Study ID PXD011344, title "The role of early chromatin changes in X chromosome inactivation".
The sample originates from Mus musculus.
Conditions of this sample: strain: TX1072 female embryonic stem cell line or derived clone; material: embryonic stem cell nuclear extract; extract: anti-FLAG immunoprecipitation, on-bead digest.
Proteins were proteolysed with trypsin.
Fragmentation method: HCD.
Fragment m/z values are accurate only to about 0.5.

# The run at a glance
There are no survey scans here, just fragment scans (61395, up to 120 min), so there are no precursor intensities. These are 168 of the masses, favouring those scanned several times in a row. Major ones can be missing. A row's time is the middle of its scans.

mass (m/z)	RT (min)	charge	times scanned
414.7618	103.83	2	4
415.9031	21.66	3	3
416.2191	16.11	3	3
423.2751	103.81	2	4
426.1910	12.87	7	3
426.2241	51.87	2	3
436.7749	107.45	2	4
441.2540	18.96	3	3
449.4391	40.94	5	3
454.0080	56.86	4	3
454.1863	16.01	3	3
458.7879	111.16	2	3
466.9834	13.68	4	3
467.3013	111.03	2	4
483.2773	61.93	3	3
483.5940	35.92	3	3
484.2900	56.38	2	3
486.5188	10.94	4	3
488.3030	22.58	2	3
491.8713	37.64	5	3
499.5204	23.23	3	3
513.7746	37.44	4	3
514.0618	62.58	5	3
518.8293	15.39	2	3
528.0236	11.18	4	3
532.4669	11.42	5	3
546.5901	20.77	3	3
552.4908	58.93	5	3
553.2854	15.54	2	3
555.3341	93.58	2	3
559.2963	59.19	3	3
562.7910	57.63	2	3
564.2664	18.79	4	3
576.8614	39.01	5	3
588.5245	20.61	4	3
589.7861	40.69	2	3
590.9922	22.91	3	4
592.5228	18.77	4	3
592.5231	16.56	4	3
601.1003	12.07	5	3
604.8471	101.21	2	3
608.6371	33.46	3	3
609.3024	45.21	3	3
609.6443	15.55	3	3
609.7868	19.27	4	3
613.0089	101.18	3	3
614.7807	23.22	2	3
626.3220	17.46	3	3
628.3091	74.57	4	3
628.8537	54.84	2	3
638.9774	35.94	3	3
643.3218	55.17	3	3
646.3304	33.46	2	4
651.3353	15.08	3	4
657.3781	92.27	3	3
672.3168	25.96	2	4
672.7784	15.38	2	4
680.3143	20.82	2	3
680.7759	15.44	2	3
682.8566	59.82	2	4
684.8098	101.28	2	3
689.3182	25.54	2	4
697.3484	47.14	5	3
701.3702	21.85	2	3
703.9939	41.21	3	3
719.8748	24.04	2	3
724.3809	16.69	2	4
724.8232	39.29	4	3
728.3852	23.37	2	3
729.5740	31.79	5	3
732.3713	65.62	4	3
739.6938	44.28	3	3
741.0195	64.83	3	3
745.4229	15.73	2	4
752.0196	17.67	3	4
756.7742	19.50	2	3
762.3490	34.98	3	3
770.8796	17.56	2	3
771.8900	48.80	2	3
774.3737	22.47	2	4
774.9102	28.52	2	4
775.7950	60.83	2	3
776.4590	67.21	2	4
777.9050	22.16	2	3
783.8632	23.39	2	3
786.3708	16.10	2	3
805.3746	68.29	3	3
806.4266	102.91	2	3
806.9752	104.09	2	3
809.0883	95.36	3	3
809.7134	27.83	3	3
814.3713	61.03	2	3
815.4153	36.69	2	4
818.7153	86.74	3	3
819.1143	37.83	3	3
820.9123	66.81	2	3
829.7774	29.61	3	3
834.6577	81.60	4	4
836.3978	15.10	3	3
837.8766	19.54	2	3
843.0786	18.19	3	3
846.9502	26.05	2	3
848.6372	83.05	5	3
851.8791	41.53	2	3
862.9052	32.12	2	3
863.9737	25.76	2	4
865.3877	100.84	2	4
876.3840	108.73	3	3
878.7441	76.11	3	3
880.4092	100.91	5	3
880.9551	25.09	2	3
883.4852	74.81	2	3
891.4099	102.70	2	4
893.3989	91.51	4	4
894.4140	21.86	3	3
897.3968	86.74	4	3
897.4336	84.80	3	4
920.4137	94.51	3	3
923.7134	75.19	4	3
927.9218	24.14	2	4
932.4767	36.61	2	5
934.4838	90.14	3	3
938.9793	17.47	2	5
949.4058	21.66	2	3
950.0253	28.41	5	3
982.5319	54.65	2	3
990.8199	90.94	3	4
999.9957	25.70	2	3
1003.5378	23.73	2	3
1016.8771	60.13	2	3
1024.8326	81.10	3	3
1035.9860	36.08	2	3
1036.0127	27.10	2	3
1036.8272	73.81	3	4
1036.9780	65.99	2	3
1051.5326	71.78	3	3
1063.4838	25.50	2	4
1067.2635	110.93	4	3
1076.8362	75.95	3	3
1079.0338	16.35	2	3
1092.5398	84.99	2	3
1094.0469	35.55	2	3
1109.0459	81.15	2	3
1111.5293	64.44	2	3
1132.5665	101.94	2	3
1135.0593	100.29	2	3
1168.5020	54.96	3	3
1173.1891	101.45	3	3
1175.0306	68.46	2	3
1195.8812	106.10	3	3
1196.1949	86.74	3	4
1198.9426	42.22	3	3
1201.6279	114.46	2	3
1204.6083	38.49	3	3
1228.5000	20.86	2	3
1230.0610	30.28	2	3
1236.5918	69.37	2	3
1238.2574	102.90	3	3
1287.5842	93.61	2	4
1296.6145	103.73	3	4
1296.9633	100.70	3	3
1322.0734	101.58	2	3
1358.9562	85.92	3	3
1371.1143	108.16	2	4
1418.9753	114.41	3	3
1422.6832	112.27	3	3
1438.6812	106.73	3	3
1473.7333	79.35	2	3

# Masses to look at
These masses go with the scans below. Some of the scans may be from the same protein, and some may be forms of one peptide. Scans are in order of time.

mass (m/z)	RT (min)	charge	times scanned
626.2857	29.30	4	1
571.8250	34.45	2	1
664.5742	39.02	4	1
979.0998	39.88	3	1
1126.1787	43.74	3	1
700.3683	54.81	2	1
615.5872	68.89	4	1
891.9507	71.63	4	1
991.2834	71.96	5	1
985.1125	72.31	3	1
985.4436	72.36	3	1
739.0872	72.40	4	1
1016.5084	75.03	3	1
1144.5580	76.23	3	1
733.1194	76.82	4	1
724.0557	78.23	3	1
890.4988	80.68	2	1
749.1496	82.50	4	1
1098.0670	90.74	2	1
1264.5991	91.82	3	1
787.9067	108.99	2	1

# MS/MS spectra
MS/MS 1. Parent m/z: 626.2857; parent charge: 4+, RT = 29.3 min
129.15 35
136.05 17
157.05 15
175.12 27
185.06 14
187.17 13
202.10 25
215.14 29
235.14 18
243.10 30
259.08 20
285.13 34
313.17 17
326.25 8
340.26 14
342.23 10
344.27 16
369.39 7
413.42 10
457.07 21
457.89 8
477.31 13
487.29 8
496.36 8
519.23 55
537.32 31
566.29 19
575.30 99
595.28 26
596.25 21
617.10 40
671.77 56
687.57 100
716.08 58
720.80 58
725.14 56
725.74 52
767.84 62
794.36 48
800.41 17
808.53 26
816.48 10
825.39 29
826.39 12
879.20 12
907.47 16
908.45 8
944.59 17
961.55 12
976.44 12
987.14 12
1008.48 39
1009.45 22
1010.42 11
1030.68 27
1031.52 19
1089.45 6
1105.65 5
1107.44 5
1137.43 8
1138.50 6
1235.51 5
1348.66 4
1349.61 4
Assignment: SNGALSSEEREEEMKQMEVYR
Estimated confidence: very strong
Fragment ions: {"y16+++": 687.57, "y19+++": 767.84, "y10++": 671.77, "y17+++": 725.14, "b7": 617.10, "y6": 825.39, "y16++": 1030.68, "y1": 175.12, "b2": 202.10, "b3": 259.08, "y4": 566.29, "b4-NH3": 313.17, "imm Y": 136.05, "y1-H2O": 157.05, "b2-NH3": 185.06, "y7++": 477.31, "y15++": 987.14, "y6 M+1": 826.39, "y13++": 879.20, "y6++": 413.42}

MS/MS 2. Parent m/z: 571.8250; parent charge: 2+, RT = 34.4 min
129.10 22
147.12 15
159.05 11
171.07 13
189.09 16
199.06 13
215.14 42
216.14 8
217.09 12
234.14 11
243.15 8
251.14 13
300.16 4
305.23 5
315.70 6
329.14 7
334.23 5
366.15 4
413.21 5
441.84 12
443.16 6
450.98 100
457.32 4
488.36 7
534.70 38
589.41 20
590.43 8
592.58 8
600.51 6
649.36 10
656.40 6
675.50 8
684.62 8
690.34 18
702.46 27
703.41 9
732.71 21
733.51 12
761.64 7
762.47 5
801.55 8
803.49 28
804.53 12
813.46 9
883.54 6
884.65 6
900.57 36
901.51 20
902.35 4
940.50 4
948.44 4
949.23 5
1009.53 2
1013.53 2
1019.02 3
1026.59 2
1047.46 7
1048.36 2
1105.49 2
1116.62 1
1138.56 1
Assignment: ELPTLTNQVK
Estimated confidence: very strong
Fragment ions: {"y8++": 450.98, "a2": 215.14, "y8": 900.57, "y7": 803.49, "y6": 702.46, "y1-H2O": 129.10, "y8 M+1": 901.51, "y5": 589.41, "y1": 147.12, "y7 M+1": 804.53, "y8-H2O++": 441.84, "y6 M+1": 703.41, "b2": 243.15, "y5 M+1": 590.43, "y4": 488.36, "y8-NH3": 883.54, "a4": 413.21}

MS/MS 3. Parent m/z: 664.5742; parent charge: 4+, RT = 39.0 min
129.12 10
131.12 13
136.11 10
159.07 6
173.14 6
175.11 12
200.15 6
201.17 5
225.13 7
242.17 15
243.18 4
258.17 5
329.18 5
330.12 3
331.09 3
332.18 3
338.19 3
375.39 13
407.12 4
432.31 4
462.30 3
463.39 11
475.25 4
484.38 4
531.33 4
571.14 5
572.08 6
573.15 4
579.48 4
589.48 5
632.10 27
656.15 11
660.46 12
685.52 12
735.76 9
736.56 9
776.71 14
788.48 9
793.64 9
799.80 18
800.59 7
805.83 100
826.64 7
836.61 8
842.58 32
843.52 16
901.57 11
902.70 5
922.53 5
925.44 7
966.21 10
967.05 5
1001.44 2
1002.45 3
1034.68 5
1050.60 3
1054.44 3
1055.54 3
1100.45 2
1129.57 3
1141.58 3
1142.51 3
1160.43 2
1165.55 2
Assignment: LQSATSHESMLTDLSEHQEVASVR
Estimated confidence: very strong
Fragment ions: {"y22+++": 805.83, "b2": 242.17, "y21+++": 776.71, "y6": 660.46, "y12++": 685.52, "y1": 175.11, "y16++": 901.57, "y8++": 463.39, "y17++": 966.21, "y7": 788.48, "y13++": 735.76, "b2-NH3": 225.13, "b3": 329.18, "y18++": 1034.68, "y5": 531.33, "y4": 432.31, "y10": 1141.58, "y10 M+1": 1142.51}

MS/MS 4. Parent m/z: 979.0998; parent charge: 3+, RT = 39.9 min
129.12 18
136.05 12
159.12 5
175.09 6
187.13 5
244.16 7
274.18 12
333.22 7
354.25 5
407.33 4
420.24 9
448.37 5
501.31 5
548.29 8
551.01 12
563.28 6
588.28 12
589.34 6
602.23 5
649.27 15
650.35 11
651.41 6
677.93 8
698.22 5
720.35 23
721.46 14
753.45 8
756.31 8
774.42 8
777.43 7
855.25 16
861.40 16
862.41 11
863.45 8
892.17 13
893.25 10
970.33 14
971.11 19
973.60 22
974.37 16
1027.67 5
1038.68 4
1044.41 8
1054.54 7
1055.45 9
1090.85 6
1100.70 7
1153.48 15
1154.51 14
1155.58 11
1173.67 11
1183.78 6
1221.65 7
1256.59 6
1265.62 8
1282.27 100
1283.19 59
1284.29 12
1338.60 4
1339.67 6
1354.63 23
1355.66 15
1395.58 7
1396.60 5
Assignment: YDKYGEKGLEDNQGGQYESWSYYR
Estimated confidence: very strong
Fragment ions: {"b17++": 973.60, "y6": 861.40, "y8": 1153.48, "b16++": 892.17, "y4": 588.28, "imm Y": 136.05, "y6 M+1": 862.41, "y12-H2O++": 753.45, "y5": 774.42, "b9": 1054.54, "y11": 1395.58, "y1": 175.09, "y18++": 1090.85, "y4 M+1": 589.34, "y11 M+1": 1396.60, "imm W": 159.12, "y3": 501.31, "y10": 1338.60, "b3": 407.33}

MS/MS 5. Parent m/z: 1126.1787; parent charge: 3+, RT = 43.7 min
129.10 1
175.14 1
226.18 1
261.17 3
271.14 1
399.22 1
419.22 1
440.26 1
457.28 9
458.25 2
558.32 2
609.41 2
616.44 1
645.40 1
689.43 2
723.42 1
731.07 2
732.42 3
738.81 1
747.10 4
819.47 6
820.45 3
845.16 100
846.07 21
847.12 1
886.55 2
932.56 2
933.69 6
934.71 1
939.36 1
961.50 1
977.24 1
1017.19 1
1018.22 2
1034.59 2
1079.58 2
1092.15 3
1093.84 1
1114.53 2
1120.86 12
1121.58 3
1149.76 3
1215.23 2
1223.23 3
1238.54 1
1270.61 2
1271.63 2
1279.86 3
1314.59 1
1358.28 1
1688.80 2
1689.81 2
Assignment: NRKPINYSQFEDSGNDSDDDFISSSTPVNK
Estimated confidence: very strong
Fragment ions: {"y4": 457.28, "y8": 819.47, "b16++": 933.69, "b12++": 747.10, "b22++": 1279.86, "b21++": 1223.23, "b19++": 1092.15, "y2": 261.17, "b20++": 1149.76, "y8 M+1": 820.45, "y7": 732.42, "y9": 932.56, "b22-H2O++": 1270.61, "b18++": 1034.59, "y4 M+1": 458.25, "b7": 886.55, "b5": 609.41, "b3": 399.22, "b6": 723.42, "b2": 271.14, "y6": 645.40}

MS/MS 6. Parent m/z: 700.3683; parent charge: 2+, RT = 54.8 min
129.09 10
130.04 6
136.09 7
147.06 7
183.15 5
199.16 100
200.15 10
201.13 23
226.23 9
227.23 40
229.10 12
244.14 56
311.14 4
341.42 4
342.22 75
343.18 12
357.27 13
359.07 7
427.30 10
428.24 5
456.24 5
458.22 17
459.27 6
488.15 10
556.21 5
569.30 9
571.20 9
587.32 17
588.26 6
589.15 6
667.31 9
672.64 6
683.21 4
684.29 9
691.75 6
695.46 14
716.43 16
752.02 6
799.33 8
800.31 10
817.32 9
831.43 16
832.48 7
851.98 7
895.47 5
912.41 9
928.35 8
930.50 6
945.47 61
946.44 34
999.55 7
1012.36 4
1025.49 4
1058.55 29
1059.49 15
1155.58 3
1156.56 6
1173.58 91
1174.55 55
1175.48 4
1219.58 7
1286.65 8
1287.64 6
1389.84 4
Assignment: LLDINDEETLPK
Estimated confidence: very strong
Fragment ions: {"a2": 199.16, "y10": 1173.58, "b3": 342.22, "y8": 945.47, "y2": 244.14, "y10 M+1": 1174.55, "b2": 227.23, "y8 M+1": 946.44, "y9": 1058.55, "y5": 587.32, "y4": 458.22, "y7": 831.43, "y6": 716.43, "y9 M+1": 1059.49, "y3": 357.27, "a4": 427.30, "y1-H2O": 129.09, "b6": 684.29, "b6-NH3": 667.31, "b5": 569.30, "y2-H2O": 226.23, "y8-NH3": 928.35, "y11": 1286.65, "y1": 147.06, "y7 M+1": 832.48, "y4 M+1": 459.27, "y5 M+1": 588.26, "y11 M+1": 1287.64, "b9-H2O": 1025.49, "y10-H2O": 1155.58}

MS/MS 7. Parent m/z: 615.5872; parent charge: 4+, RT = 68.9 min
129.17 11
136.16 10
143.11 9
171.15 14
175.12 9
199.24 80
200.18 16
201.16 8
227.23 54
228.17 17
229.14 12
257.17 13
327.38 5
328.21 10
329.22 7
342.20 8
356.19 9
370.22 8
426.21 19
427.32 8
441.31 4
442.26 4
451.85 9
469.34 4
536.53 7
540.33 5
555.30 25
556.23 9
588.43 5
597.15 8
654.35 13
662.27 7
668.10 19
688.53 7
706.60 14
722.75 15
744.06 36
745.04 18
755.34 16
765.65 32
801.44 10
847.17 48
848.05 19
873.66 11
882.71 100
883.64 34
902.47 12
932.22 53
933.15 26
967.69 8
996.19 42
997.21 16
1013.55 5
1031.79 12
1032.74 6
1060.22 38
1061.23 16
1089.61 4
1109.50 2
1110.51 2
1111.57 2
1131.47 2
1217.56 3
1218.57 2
Assignment: LLLGAGAVAYGVRESVFTVEGGHR picked at isotope +1
Estimated confidence: strong
Fragment ions: {"y16++": 882.71, "a2": 199.24, "b2": 227.23, "y17++": 932.22, "y15++": 847.17, "y19++": 996.19, "y21++": 1060.22, "y14++": 765.65, "y5": 555.30, "y4": 426.21, "y7": 755.34, "y6": 654.35, "y8": 902.47, "y20++": 1031.79, "y16-H2O++": 873.66, "imm Y": 136.16, "y8++": 451.85, "y1": 175.12, "y5 M+1": 556.23, "y18++": 967.69, "y4 M+1": 427.32, "y11": 1217.56, "y11 M+1": 1218.57}

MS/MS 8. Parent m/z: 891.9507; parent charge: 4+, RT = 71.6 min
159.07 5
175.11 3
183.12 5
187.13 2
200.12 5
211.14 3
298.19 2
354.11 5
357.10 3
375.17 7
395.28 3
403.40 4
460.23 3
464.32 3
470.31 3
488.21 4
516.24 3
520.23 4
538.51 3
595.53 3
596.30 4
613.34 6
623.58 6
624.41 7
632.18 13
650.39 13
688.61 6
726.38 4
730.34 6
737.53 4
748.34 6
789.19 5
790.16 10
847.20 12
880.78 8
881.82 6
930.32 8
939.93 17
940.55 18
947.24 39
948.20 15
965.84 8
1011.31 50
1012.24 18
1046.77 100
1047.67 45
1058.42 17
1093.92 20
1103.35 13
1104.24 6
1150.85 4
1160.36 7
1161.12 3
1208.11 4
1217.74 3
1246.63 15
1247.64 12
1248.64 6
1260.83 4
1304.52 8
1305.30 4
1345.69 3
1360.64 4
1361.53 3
Assignment: SVS[Phospho]PSPLPLSSNNIAQISNGQQLMSQPQLHRR
Estimated confidence: moderate
Alternative assignments: SVSPS[Phospho]PLPLSSNNIAQISNGQQLMSQPQLHRR [very weak]
Fragment ions, assuming the first: {"y18++": 1046.77, "y17++": 1011.31, "y16++": 947.24, "b9-H2O": 940.55, "y25+++": 939.93, "b12": 1246.63, "b7-H3PO4": 650.39, "y19++": 1103.35, "y14++": 847.20, "b12 M+1": 1247.64, "y13++": 790.16, "y23++": 1304.52, "b7-H2O": 730.34, "b7": 748.34, "b3": 354.11, "a2": 159.07, "b5-H2O": 520.23, "y22++": 1260.83, "b13": 1360.64, "b13 M+1": 1361.53, "y1": 175.11, "b2": 187.13}

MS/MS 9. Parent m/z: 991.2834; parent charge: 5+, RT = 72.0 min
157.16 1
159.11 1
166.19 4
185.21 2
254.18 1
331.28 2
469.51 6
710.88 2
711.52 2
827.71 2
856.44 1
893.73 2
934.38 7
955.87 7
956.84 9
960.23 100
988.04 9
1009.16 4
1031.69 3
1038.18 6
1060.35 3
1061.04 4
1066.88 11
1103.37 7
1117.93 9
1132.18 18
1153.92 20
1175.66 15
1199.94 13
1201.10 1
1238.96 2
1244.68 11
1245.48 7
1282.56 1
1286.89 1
Assignment: no peptide assigned

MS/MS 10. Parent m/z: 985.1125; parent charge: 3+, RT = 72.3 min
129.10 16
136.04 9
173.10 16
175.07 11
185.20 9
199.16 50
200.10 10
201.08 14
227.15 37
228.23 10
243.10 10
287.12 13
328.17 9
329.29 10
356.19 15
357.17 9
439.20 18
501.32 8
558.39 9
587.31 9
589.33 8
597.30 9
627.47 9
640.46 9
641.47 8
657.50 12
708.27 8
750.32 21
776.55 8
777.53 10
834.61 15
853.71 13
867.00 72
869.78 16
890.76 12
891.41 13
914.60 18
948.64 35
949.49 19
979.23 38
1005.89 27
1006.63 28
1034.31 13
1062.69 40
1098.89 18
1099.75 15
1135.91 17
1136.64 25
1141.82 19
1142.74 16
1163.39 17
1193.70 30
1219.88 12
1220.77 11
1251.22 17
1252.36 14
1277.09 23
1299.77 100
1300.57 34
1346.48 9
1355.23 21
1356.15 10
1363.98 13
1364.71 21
Assignment: IIEPDDFLDDLDDEDYEEDTPKRR
Estimated confidence: very strong
Fragment ions: {"y21++": 1299.77, "y21+++": 867.00, "a2": 199.16, "y17++": 1062.69, "parent-H2O+++": 979.23, "b2": 227.15, "y15++": 948.64, "y9 or y19++": 1193.70, "y16++": 1005.89, "y22-H2O++": 1355.23, "y18++": 1135.91, "y20++": 1251.22, "b3": 356.19, "y13++ or y20+++": 834.61, "y22++": 1363.98, "y14++": 890.76, "y5": 657.50, "y1": 175.07, "y5++": 329.29, "y9++": 597.30, "imm Y": 136.04, "y5-NH3": 640.46, "a3": 328.17, "y12++": 776.55}

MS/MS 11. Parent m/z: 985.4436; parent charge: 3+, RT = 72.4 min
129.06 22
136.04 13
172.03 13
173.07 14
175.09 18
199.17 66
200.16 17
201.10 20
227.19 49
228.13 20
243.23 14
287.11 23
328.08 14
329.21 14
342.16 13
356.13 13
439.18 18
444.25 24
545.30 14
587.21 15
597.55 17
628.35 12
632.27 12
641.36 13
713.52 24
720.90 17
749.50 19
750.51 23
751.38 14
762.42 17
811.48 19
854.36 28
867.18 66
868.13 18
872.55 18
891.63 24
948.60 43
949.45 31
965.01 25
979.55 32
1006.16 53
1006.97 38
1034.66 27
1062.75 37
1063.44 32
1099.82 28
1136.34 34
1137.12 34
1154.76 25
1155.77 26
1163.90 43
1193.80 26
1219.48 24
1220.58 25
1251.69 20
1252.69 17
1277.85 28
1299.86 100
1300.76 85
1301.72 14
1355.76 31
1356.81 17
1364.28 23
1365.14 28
Assignment: IIEPDDFLDDLDDEDYEEDTPKRR picked at isotope +1
Estimated confidence: weak
Fragment ions: {"y21++": 1299.86, "y21+++": 867.18, "a2": 199.17, "y16++": 1006.16, "b2": 227.19, "y15++": 948.60, "y17++": 1062.75, "y18++": 1136.34, "parent-H2O+++": 979.55, "y19++ or y9": 1193.80, "y22++": 1364.28, "y1": 175.09, "y9++": 597.55, "y5++": 329.21, "a3": 328.08, "b3": 356.13, "imm Y": 136.04}

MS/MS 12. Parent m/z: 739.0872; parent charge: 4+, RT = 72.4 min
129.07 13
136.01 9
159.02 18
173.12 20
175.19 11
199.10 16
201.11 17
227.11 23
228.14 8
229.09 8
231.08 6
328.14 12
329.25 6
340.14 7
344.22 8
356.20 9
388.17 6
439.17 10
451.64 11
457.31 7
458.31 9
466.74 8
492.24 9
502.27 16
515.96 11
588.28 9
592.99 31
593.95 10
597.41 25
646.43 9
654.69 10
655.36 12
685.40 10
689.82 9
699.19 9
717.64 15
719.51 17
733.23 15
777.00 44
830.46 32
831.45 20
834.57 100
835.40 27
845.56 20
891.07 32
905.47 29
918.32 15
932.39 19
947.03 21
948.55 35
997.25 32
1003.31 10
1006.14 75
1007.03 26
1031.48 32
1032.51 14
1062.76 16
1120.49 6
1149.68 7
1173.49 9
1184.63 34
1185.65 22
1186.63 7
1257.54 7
The same neutral mass as scan 10, in a different charge state and at about the same time. The peaks in common include scan 10's b3, y1, y9++, y12++, y14++, y15++, y16++ and y17++.
Assignment: IIEPDDFLDDLDDEDYEEDTPKRR
Estimated confidence: very strong
Fragment ions: {"y13++ or y20+++": 834.57, "y16++": 1006.14, "y12++": 777.00, "y15++": 948.55, "y19-H2O++": 1184.63, "b7": 830.46, "y14++": 891.07, "y9++": 597.41, "b2": 227.11, "b7 M+1": 831.45, "y11++": 719.51, "y17++": 1062.76, "a2": 199.10, "a3": 328.14, "y8++": 515.96, "y1": 175.19, "b10": 1173.49, "b3": 356.20, "imm Y": 136.01}

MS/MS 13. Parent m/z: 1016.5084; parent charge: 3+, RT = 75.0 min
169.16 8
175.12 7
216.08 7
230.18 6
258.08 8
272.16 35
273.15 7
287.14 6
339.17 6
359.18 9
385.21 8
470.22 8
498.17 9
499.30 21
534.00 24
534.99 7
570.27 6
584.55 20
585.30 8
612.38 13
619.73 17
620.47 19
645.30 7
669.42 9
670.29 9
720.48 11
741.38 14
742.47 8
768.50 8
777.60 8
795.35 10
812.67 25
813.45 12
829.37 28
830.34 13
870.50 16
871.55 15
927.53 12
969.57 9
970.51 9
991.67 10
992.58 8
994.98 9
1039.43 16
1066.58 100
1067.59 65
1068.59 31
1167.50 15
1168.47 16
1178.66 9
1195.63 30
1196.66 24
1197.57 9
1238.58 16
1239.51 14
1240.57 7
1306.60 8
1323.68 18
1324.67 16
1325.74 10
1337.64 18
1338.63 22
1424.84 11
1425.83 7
Assignment: VNFHSDEPLQAVTNATQEPVEEINLPR
Estimated confidence: very strong
Fragment ions: {"y9": 1066.58, "y9 M+1": 1067.59, "y2": 272.16, "y10": 1195.63, "b7": 829.37, "b15++": 812.67, "y10 M+1": 1196.66, "y9++": 534.00, "y4": 499.30, "b10++": 584.55, "b12": 1337.64, "y11": 1323.68, "b11++": 619.73, "b11": 1238.58, "b9": 1039.43, "y7": 870.50, "y11 M+1": 1324.67, "b10": 1167.50, "y6": 741.38, "b11 M+1": 1239.51, "b7 M+1": 830.34, "y5": 612.38, "y12": 1424.84, "b18++": 991.67, "b4": 498.17, "b12++": 669.42, "y8": 969.57, "y10-NH3": 1178.66, "y6 M+1": 742.47, "b5": 585.30, "y3": 385.21, "y11-NH3": 1306.60, "a4": 470.22, "y12 M+1": 1425.83, "y1": 175.12}

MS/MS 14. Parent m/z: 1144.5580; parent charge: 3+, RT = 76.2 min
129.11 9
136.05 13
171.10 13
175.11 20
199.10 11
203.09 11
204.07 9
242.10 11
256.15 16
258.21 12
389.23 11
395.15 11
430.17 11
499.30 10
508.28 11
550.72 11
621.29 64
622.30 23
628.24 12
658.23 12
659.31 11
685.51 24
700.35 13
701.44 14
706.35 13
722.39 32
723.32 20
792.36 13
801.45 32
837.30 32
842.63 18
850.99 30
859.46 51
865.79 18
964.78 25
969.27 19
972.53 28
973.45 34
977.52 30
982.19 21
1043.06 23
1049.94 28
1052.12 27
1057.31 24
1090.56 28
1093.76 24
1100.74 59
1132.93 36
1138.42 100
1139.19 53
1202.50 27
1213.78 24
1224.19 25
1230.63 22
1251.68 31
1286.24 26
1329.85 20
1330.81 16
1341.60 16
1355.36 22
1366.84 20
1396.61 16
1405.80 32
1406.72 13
Assignment: VRPLSFPDQECCVEVINSTTLQLHTPEGYR
Estimated confidence: strong
Fragment ions: {"y5": 621.29, "y9": 1100.74, "y7": 859.46, "y6": 722.39, "y22-H2O++": 1251.68, "y8": 972.53, "y10": 1213.78, "y5 M+1": 622.30, "b22++": 1230.63, "y1": 175.11, "y24++": 1366.84, "y15++": 865.79, "b2": 256.15, "b6": 700.35, "imm Y": 136.05, "y3": 395.15}

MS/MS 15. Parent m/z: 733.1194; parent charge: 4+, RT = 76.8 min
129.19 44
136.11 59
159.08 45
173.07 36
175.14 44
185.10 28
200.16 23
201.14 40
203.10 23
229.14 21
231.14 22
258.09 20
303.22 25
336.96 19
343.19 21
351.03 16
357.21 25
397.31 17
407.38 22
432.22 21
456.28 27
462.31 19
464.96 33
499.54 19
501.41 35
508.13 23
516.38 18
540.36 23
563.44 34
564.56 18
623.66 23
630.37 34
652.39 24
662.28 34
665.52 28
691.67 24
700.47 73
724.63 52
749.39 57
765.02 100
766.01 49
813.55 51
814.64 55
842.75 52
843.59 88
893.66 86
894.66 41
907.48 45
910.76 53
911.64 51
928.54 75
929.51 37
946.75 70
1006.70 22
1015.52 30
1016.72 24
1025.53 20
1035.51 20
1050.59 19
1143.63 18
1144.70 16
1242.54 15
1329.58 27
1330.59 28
Assignment: SVRLPFLDSQTGVAQSNCYIWMEKR picked at isotope +1
Estimated confidence: very strong
Fragment ions: {"y12++": 765.02, "y15++": 893.66, "b8": 928.54, "b6": 700.47, "imm Y": 136.11, "y5": 749.39, "y13++": 814.64, "y14++": 842.75, "b7": 813.55, "imm W": 159.08, "y1": 175.14, "b8 M+1": 929.51, "y4": 563.44, "b8++": 464.96, "b9": 1015.52, "y10++": 665.52, "y10 M+1": 1330.59, "b4": 456.28, "y10": 1329.58, "y2": 303.22, "b9 M+1": 1016.72, "b7++": 407.38, "y3": 432.22, "b4++": 229.14, "b3": 343.19, "y7": 1025.53, "b10": 1143.63, "b10 M+1": 1144.70, "b6++": 351.03, "y9": 1242.54}

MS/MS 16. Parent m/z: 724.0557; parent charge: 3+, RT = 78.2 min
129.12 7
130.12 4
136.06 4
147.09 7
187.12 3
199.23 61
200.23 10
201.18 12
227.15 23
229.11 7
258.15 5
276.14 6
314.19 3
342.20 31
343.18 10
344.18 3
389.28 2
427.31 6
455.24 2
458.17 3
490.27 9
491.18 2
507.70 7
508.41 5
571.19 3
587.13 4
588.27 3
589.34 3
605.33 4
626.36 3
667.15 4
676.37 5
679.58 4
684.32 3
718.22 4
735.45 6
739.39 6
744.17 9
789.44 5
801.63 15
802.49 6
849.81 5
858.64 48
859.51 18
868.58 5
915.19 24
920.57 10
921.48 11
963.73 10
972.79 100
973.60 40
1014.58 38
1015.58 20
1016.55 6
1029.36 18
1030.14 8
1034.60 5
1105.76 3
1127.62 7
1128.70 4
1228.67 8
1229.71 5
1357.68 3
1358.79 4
Against scan 6, the neutral mass is about 770.42 Da heavier. Recurring here: scan 6's b2, b3, b6 and y1. Moved by the same mass: that scan's y2 to 1014.58 (y9 here), y3 to 1127.62 (y10 here), y4 to 1228.67 (y11 here), y5 to 1357.68 (y12 here).
Assignment: LLDINDEETLPKLADTLEK
Estimated confidence: very strong
Fragment ions: {"y17++": 972.79, "a2": 199.23, "y15++": 858.64, "y9": 1014.58, "b3": 342.20, "y16++": 915.19, "b2": 227.15, "y9 M+1": 1015.58, "y18++": 1029.36, "y14++": 801.63, "y17-H2O++": 963.73, "y4": 490.27, "y13++": 744.17, "y11": 1228.67, "y1": 147.09, "y10": 1127.62, "y1-H2O": 129.12, "y9++": 507.70, "a4": 427.31, "y2": 276.14, "y7": 789.44, "y2-H2O": 258.15, "y6": 676.37, "y11 M+1": 1229.71, "y5": 605.33, "y12++": 679.58, "y10 M+1": 1128.70, "y12": 1357.68, "b6": 684.32, "a3": 314.19, "y3": 389.28, "b4": 455.24, "y4 M+1": 491.18}

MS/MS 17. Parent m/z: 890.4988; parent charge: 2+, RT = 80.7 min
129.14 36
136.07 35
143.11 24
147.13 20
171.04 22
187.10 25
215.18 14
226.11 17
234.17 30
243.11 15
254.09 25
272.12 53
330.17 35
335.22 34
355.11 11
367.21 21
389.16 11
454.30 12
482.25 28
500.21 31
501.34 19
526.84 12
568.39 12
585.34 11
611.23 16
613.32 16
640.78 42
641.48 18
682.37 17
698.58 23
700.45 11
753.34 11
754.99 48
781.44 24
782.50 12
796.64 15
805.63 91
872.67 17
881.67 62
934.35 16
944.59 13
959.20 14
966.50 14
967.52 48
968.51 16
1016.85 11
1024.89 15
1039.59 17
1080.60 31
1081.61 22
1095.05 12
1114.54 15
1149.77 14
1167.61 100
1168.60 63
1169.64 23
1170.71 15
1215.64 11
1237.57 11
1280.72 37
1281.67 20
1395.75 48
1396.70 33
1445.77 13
Assignment: AAEALALKLSRPSCPPR
Estimated confidence: strong
Fragment ions: {"y2 or b3": 272.12, "y14++ or b15++": 754.99, "b3-H2O or y2-H2O": 254.09, "b2": 143.11, "y4-H2O": 454.30}

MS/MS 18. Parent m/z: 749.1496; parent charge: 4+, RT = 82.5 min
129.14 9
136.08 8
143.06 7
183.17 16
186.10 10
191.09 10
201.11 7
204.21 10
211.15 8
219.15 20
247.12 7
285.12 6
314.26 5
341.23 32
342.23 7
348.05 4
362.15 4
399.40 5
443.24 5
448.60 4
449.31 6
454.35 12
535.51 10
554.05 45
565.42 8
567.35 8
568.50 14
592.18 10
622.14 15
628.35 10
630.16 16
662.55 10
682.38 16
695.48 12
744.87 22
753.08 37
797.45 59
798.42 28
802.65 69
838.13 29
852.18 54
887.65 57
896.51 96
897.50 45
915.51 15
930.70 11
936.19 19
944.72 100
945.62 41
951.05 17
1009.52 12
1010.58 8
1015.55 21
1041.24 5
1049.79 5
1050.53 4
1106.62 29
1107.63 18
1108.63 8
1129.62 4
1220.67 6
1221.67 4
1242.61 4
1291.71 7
Assignment: VFGTHTTQKELFDVVANPLVDDLIHGK
Estimated confidence: very strong
Fragment ions: {"b17++": 944.72, "y8": 896.51, "b14++": 802.65, "y7": 797.45, "b16++": 887.65, "b15++": 852.18, "y8 M+1": 897.50, "y10++": 554.05, "b13++": 753.08, "y3": 341.23, "y10": 1106.62, "y7 M+1": 798.42, "a2": 219.15, "y10 M+1": 1107.63, "y6": 682.38, "b17+++": 630.16, "b11++": 622.14, "b15+++": 568.50, "b12++": 695.48, "y9": 1009.52, "y4": 454.35, "y2": 204.21, "y2-H2O": 186.10, "b18+++": 662.55, "b16+++": 592.18, "y1-H2O": 129.14, "y5": 567.35, "y9 M+1": 1010.58, "b10++": 565.42, "b2": 247.12, "y12": 1291.71, "y11": 1220.67, "y7++": 399.40, "b19++": 1049.79, "y11 M+1": 1221.67, "b10": 1129.62, "b11": 1242.61}

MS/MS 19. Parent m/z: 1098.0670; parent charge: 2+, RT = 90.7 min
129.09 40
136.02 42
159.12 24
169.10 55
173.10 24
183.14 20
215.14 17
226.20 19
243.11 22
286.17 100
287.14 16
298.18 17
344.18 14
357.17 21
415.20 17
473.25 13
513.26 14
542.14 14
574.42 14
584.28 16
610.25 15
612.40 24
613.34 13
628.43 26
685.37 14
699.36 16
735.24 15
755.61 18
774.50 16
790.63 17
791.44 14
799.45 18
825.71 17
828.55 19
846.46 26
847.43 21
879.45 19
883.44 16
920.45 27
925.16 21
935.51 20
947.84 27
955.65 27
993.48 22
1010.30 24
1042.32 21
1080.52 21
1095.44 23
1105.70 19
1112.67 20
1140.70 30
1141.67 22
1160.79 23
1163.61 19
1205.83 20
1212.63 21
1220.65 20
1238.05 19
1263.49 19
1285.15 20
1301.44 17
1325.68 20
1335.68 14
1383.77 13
Assignment: IRENVSFFFQNITNQAPAV
Estimated confidence: strong
Fragment ions: {"y3": 286.17, "b9": 1140.70, "b16++": 955.65, "b7": 846.46, "b5": 612.40, "b9 M+1": 1141.67, "b8": 993.48, "y4": 357.17, "b6": 699.36, "a5": 584.28, "b4": 513.26}

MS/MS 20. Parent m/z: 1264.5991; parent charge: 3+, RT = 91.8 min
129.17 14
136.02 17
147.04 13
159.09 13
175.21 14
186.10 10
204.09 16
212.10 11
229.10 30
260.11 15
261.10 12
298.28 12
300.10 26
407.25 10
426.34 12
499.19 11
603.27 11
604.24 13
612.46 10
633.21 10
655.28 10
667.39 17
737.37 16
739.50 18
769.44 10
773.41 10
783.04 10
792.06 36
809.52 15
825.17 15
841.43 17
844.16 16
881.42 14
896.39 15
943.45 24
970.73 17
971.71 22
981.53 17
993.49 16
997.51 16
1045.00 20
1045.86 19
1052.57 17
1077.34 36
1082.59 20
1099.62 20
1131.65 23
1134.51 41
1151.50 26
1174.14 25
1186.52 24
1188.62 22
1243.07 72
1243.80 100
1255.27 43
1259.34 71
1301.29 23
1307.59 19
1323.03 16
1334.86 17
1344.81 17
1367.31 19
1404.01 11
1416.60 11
Assignment: NNASTDYDLSDKSIN[Deamidated]PLGGFVHYGEVTNDFIM[Oxidation]LK
Estimated confidence: moderate
Alternative assignments: NNASTDYDLSDKSINPLGGFVHYGEVTNDFIM[Oxidation]LK picked at isotope +1 [very weak]
Fragment ions, assuming the first: {"b23++": 1255.27, "y20++": 1134.51, "y19++": 1077.34, "y13++": 792.06, "b2": 229.10, "b3": 300.10, "b22++": 1174.14, "y16++": 943.45, "b12-NH3": 1307.59, "y14++": 841.43, "imm Y": 136.02, "y5": 667.39, "y3++": 204.09, "y8": 997.51, "y2": 260.11, "y7": 896.39, "b8": 881.42, "y1-H2O": 129.17, "y1": 147.04, "b6": 603.27, "b2-NH3": 212.10, "y3": 407.25}

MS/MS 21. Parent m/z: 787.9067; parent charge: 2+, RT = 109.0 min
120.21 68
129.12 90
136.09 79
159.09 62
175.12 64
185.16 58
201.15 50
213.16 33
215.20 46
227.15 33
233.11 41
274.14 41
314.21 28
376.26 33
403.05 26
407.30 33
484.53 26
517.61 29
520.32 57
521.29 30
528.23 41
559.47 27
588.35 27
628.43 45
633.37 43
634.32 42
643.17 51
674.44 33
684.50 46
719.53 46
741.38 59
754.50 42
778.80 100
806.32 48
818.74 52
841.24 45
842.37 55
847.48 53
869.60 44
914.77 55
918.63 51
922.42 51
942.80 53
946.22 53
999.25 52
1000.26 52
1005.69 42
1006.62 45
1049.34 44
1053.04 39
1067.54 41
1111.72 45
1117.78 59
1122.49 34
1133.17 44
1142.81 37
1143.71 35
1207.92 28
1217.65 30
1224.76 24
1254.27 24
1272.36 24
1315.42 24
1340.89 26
Assignment: unidentified

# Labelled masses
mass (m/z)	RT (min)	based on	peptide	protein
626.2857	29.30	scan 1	SNGALSSEEREEEMKQMEVYR	Erc1
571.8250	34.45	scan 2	ELPTLTNQVK	Rad51ap1
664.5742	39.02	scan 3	LQSATSHESMLTDLSEHQEVASVR	Dlc1
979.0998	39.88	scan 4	YDKYGEKGLEDNQGGQYESWSYYR	Dnajc10
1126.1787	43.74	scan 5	NRKPINYSQFEDSGNDSDDDFISSSTPVNK	Rad51ap1
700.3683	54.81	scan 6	LLDINDEETLPK	Kif23
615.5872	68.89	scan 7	LLLGAGAVAYGVRESVFTVEGGHR picked at isotope +1	Phb2
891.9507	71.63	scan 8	SVS[Phospho]PSPLPLSSNNIAQISNGQQLMSQPQLHRR (site uncertain)	Kif23
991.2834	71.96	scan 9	unknown	-
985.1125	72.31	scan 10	IIEPDDFLDDLDDEDYEEDTPKRR	Dpf2
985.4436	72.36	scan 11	IIEPDDFLDDLDDEDYEEDTPKRR picked at isotope +1 (only a guess)	Dpf2, if the peptide is right
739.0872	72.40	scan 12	IIEPDDFLDDLDDEDYEEDTPKRR	Dpf2
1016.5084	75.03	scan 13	VNFHSDEPLQAVTNATQEPVEEINLPR	Zdbf2
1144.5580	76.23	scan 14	VRPLSFPDQECCVEVINSTTLQLHTPEGYR	Kif23
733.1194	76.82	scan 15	SVRLPFLDSQTGVAQSNCYIWMEKR picked at isotope +1	Dpf2
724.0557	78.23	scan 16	LLDINDEETLPKLADTLEK	Kif23
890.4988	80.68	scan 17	AAEALALKLSRPSCPPR	Zdbf2
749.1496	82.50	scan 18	VFGTHTTQKELFDVVANPLVDDLIHGK	Kif23
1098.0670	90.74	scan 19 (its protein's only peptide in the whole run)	IRENVSFFFQNITNQAPAV	Rad54b (rests on one peptide)
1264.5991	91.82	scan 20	NNASTDYDLSDKSIN[Deamidated]PLGGFVHYGEVTNDFIM[Oxidation]LK (uncertain)	Rpl3
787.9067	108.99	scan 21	unknown	-

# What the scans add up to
- Scans 2 and 5: 2 peptides of RAD51-associated protein 1 (Rad51ap1, Q8C551). These scans cover residues 7-36 and 92-101 of its 337 residues.
- Scans 6, 8, 14, 16 and 18: 5 peptides of Kinesin-like protein KIF23 (Kif23, E9Q5G3). These scans cover residues 32-61, 78-104, 486-504 and 683-714 of its 953 residues.
- Scans 10, 12 and 15: 2 peptides of Zinc finger protein ubi-d4 (Dpf2, Q61103). These scans cover residues 36-60 and 157-180 of its 391 residues. Scan 11 may belong here too.
- Scans 13 and 17: 2 peptides of DBF4-type zinc finger-containing protein 2 homolog (Zdbf2, Q5SS00). These scans cover residues 1302-1328 and 2227-2243 of its 2493 residues.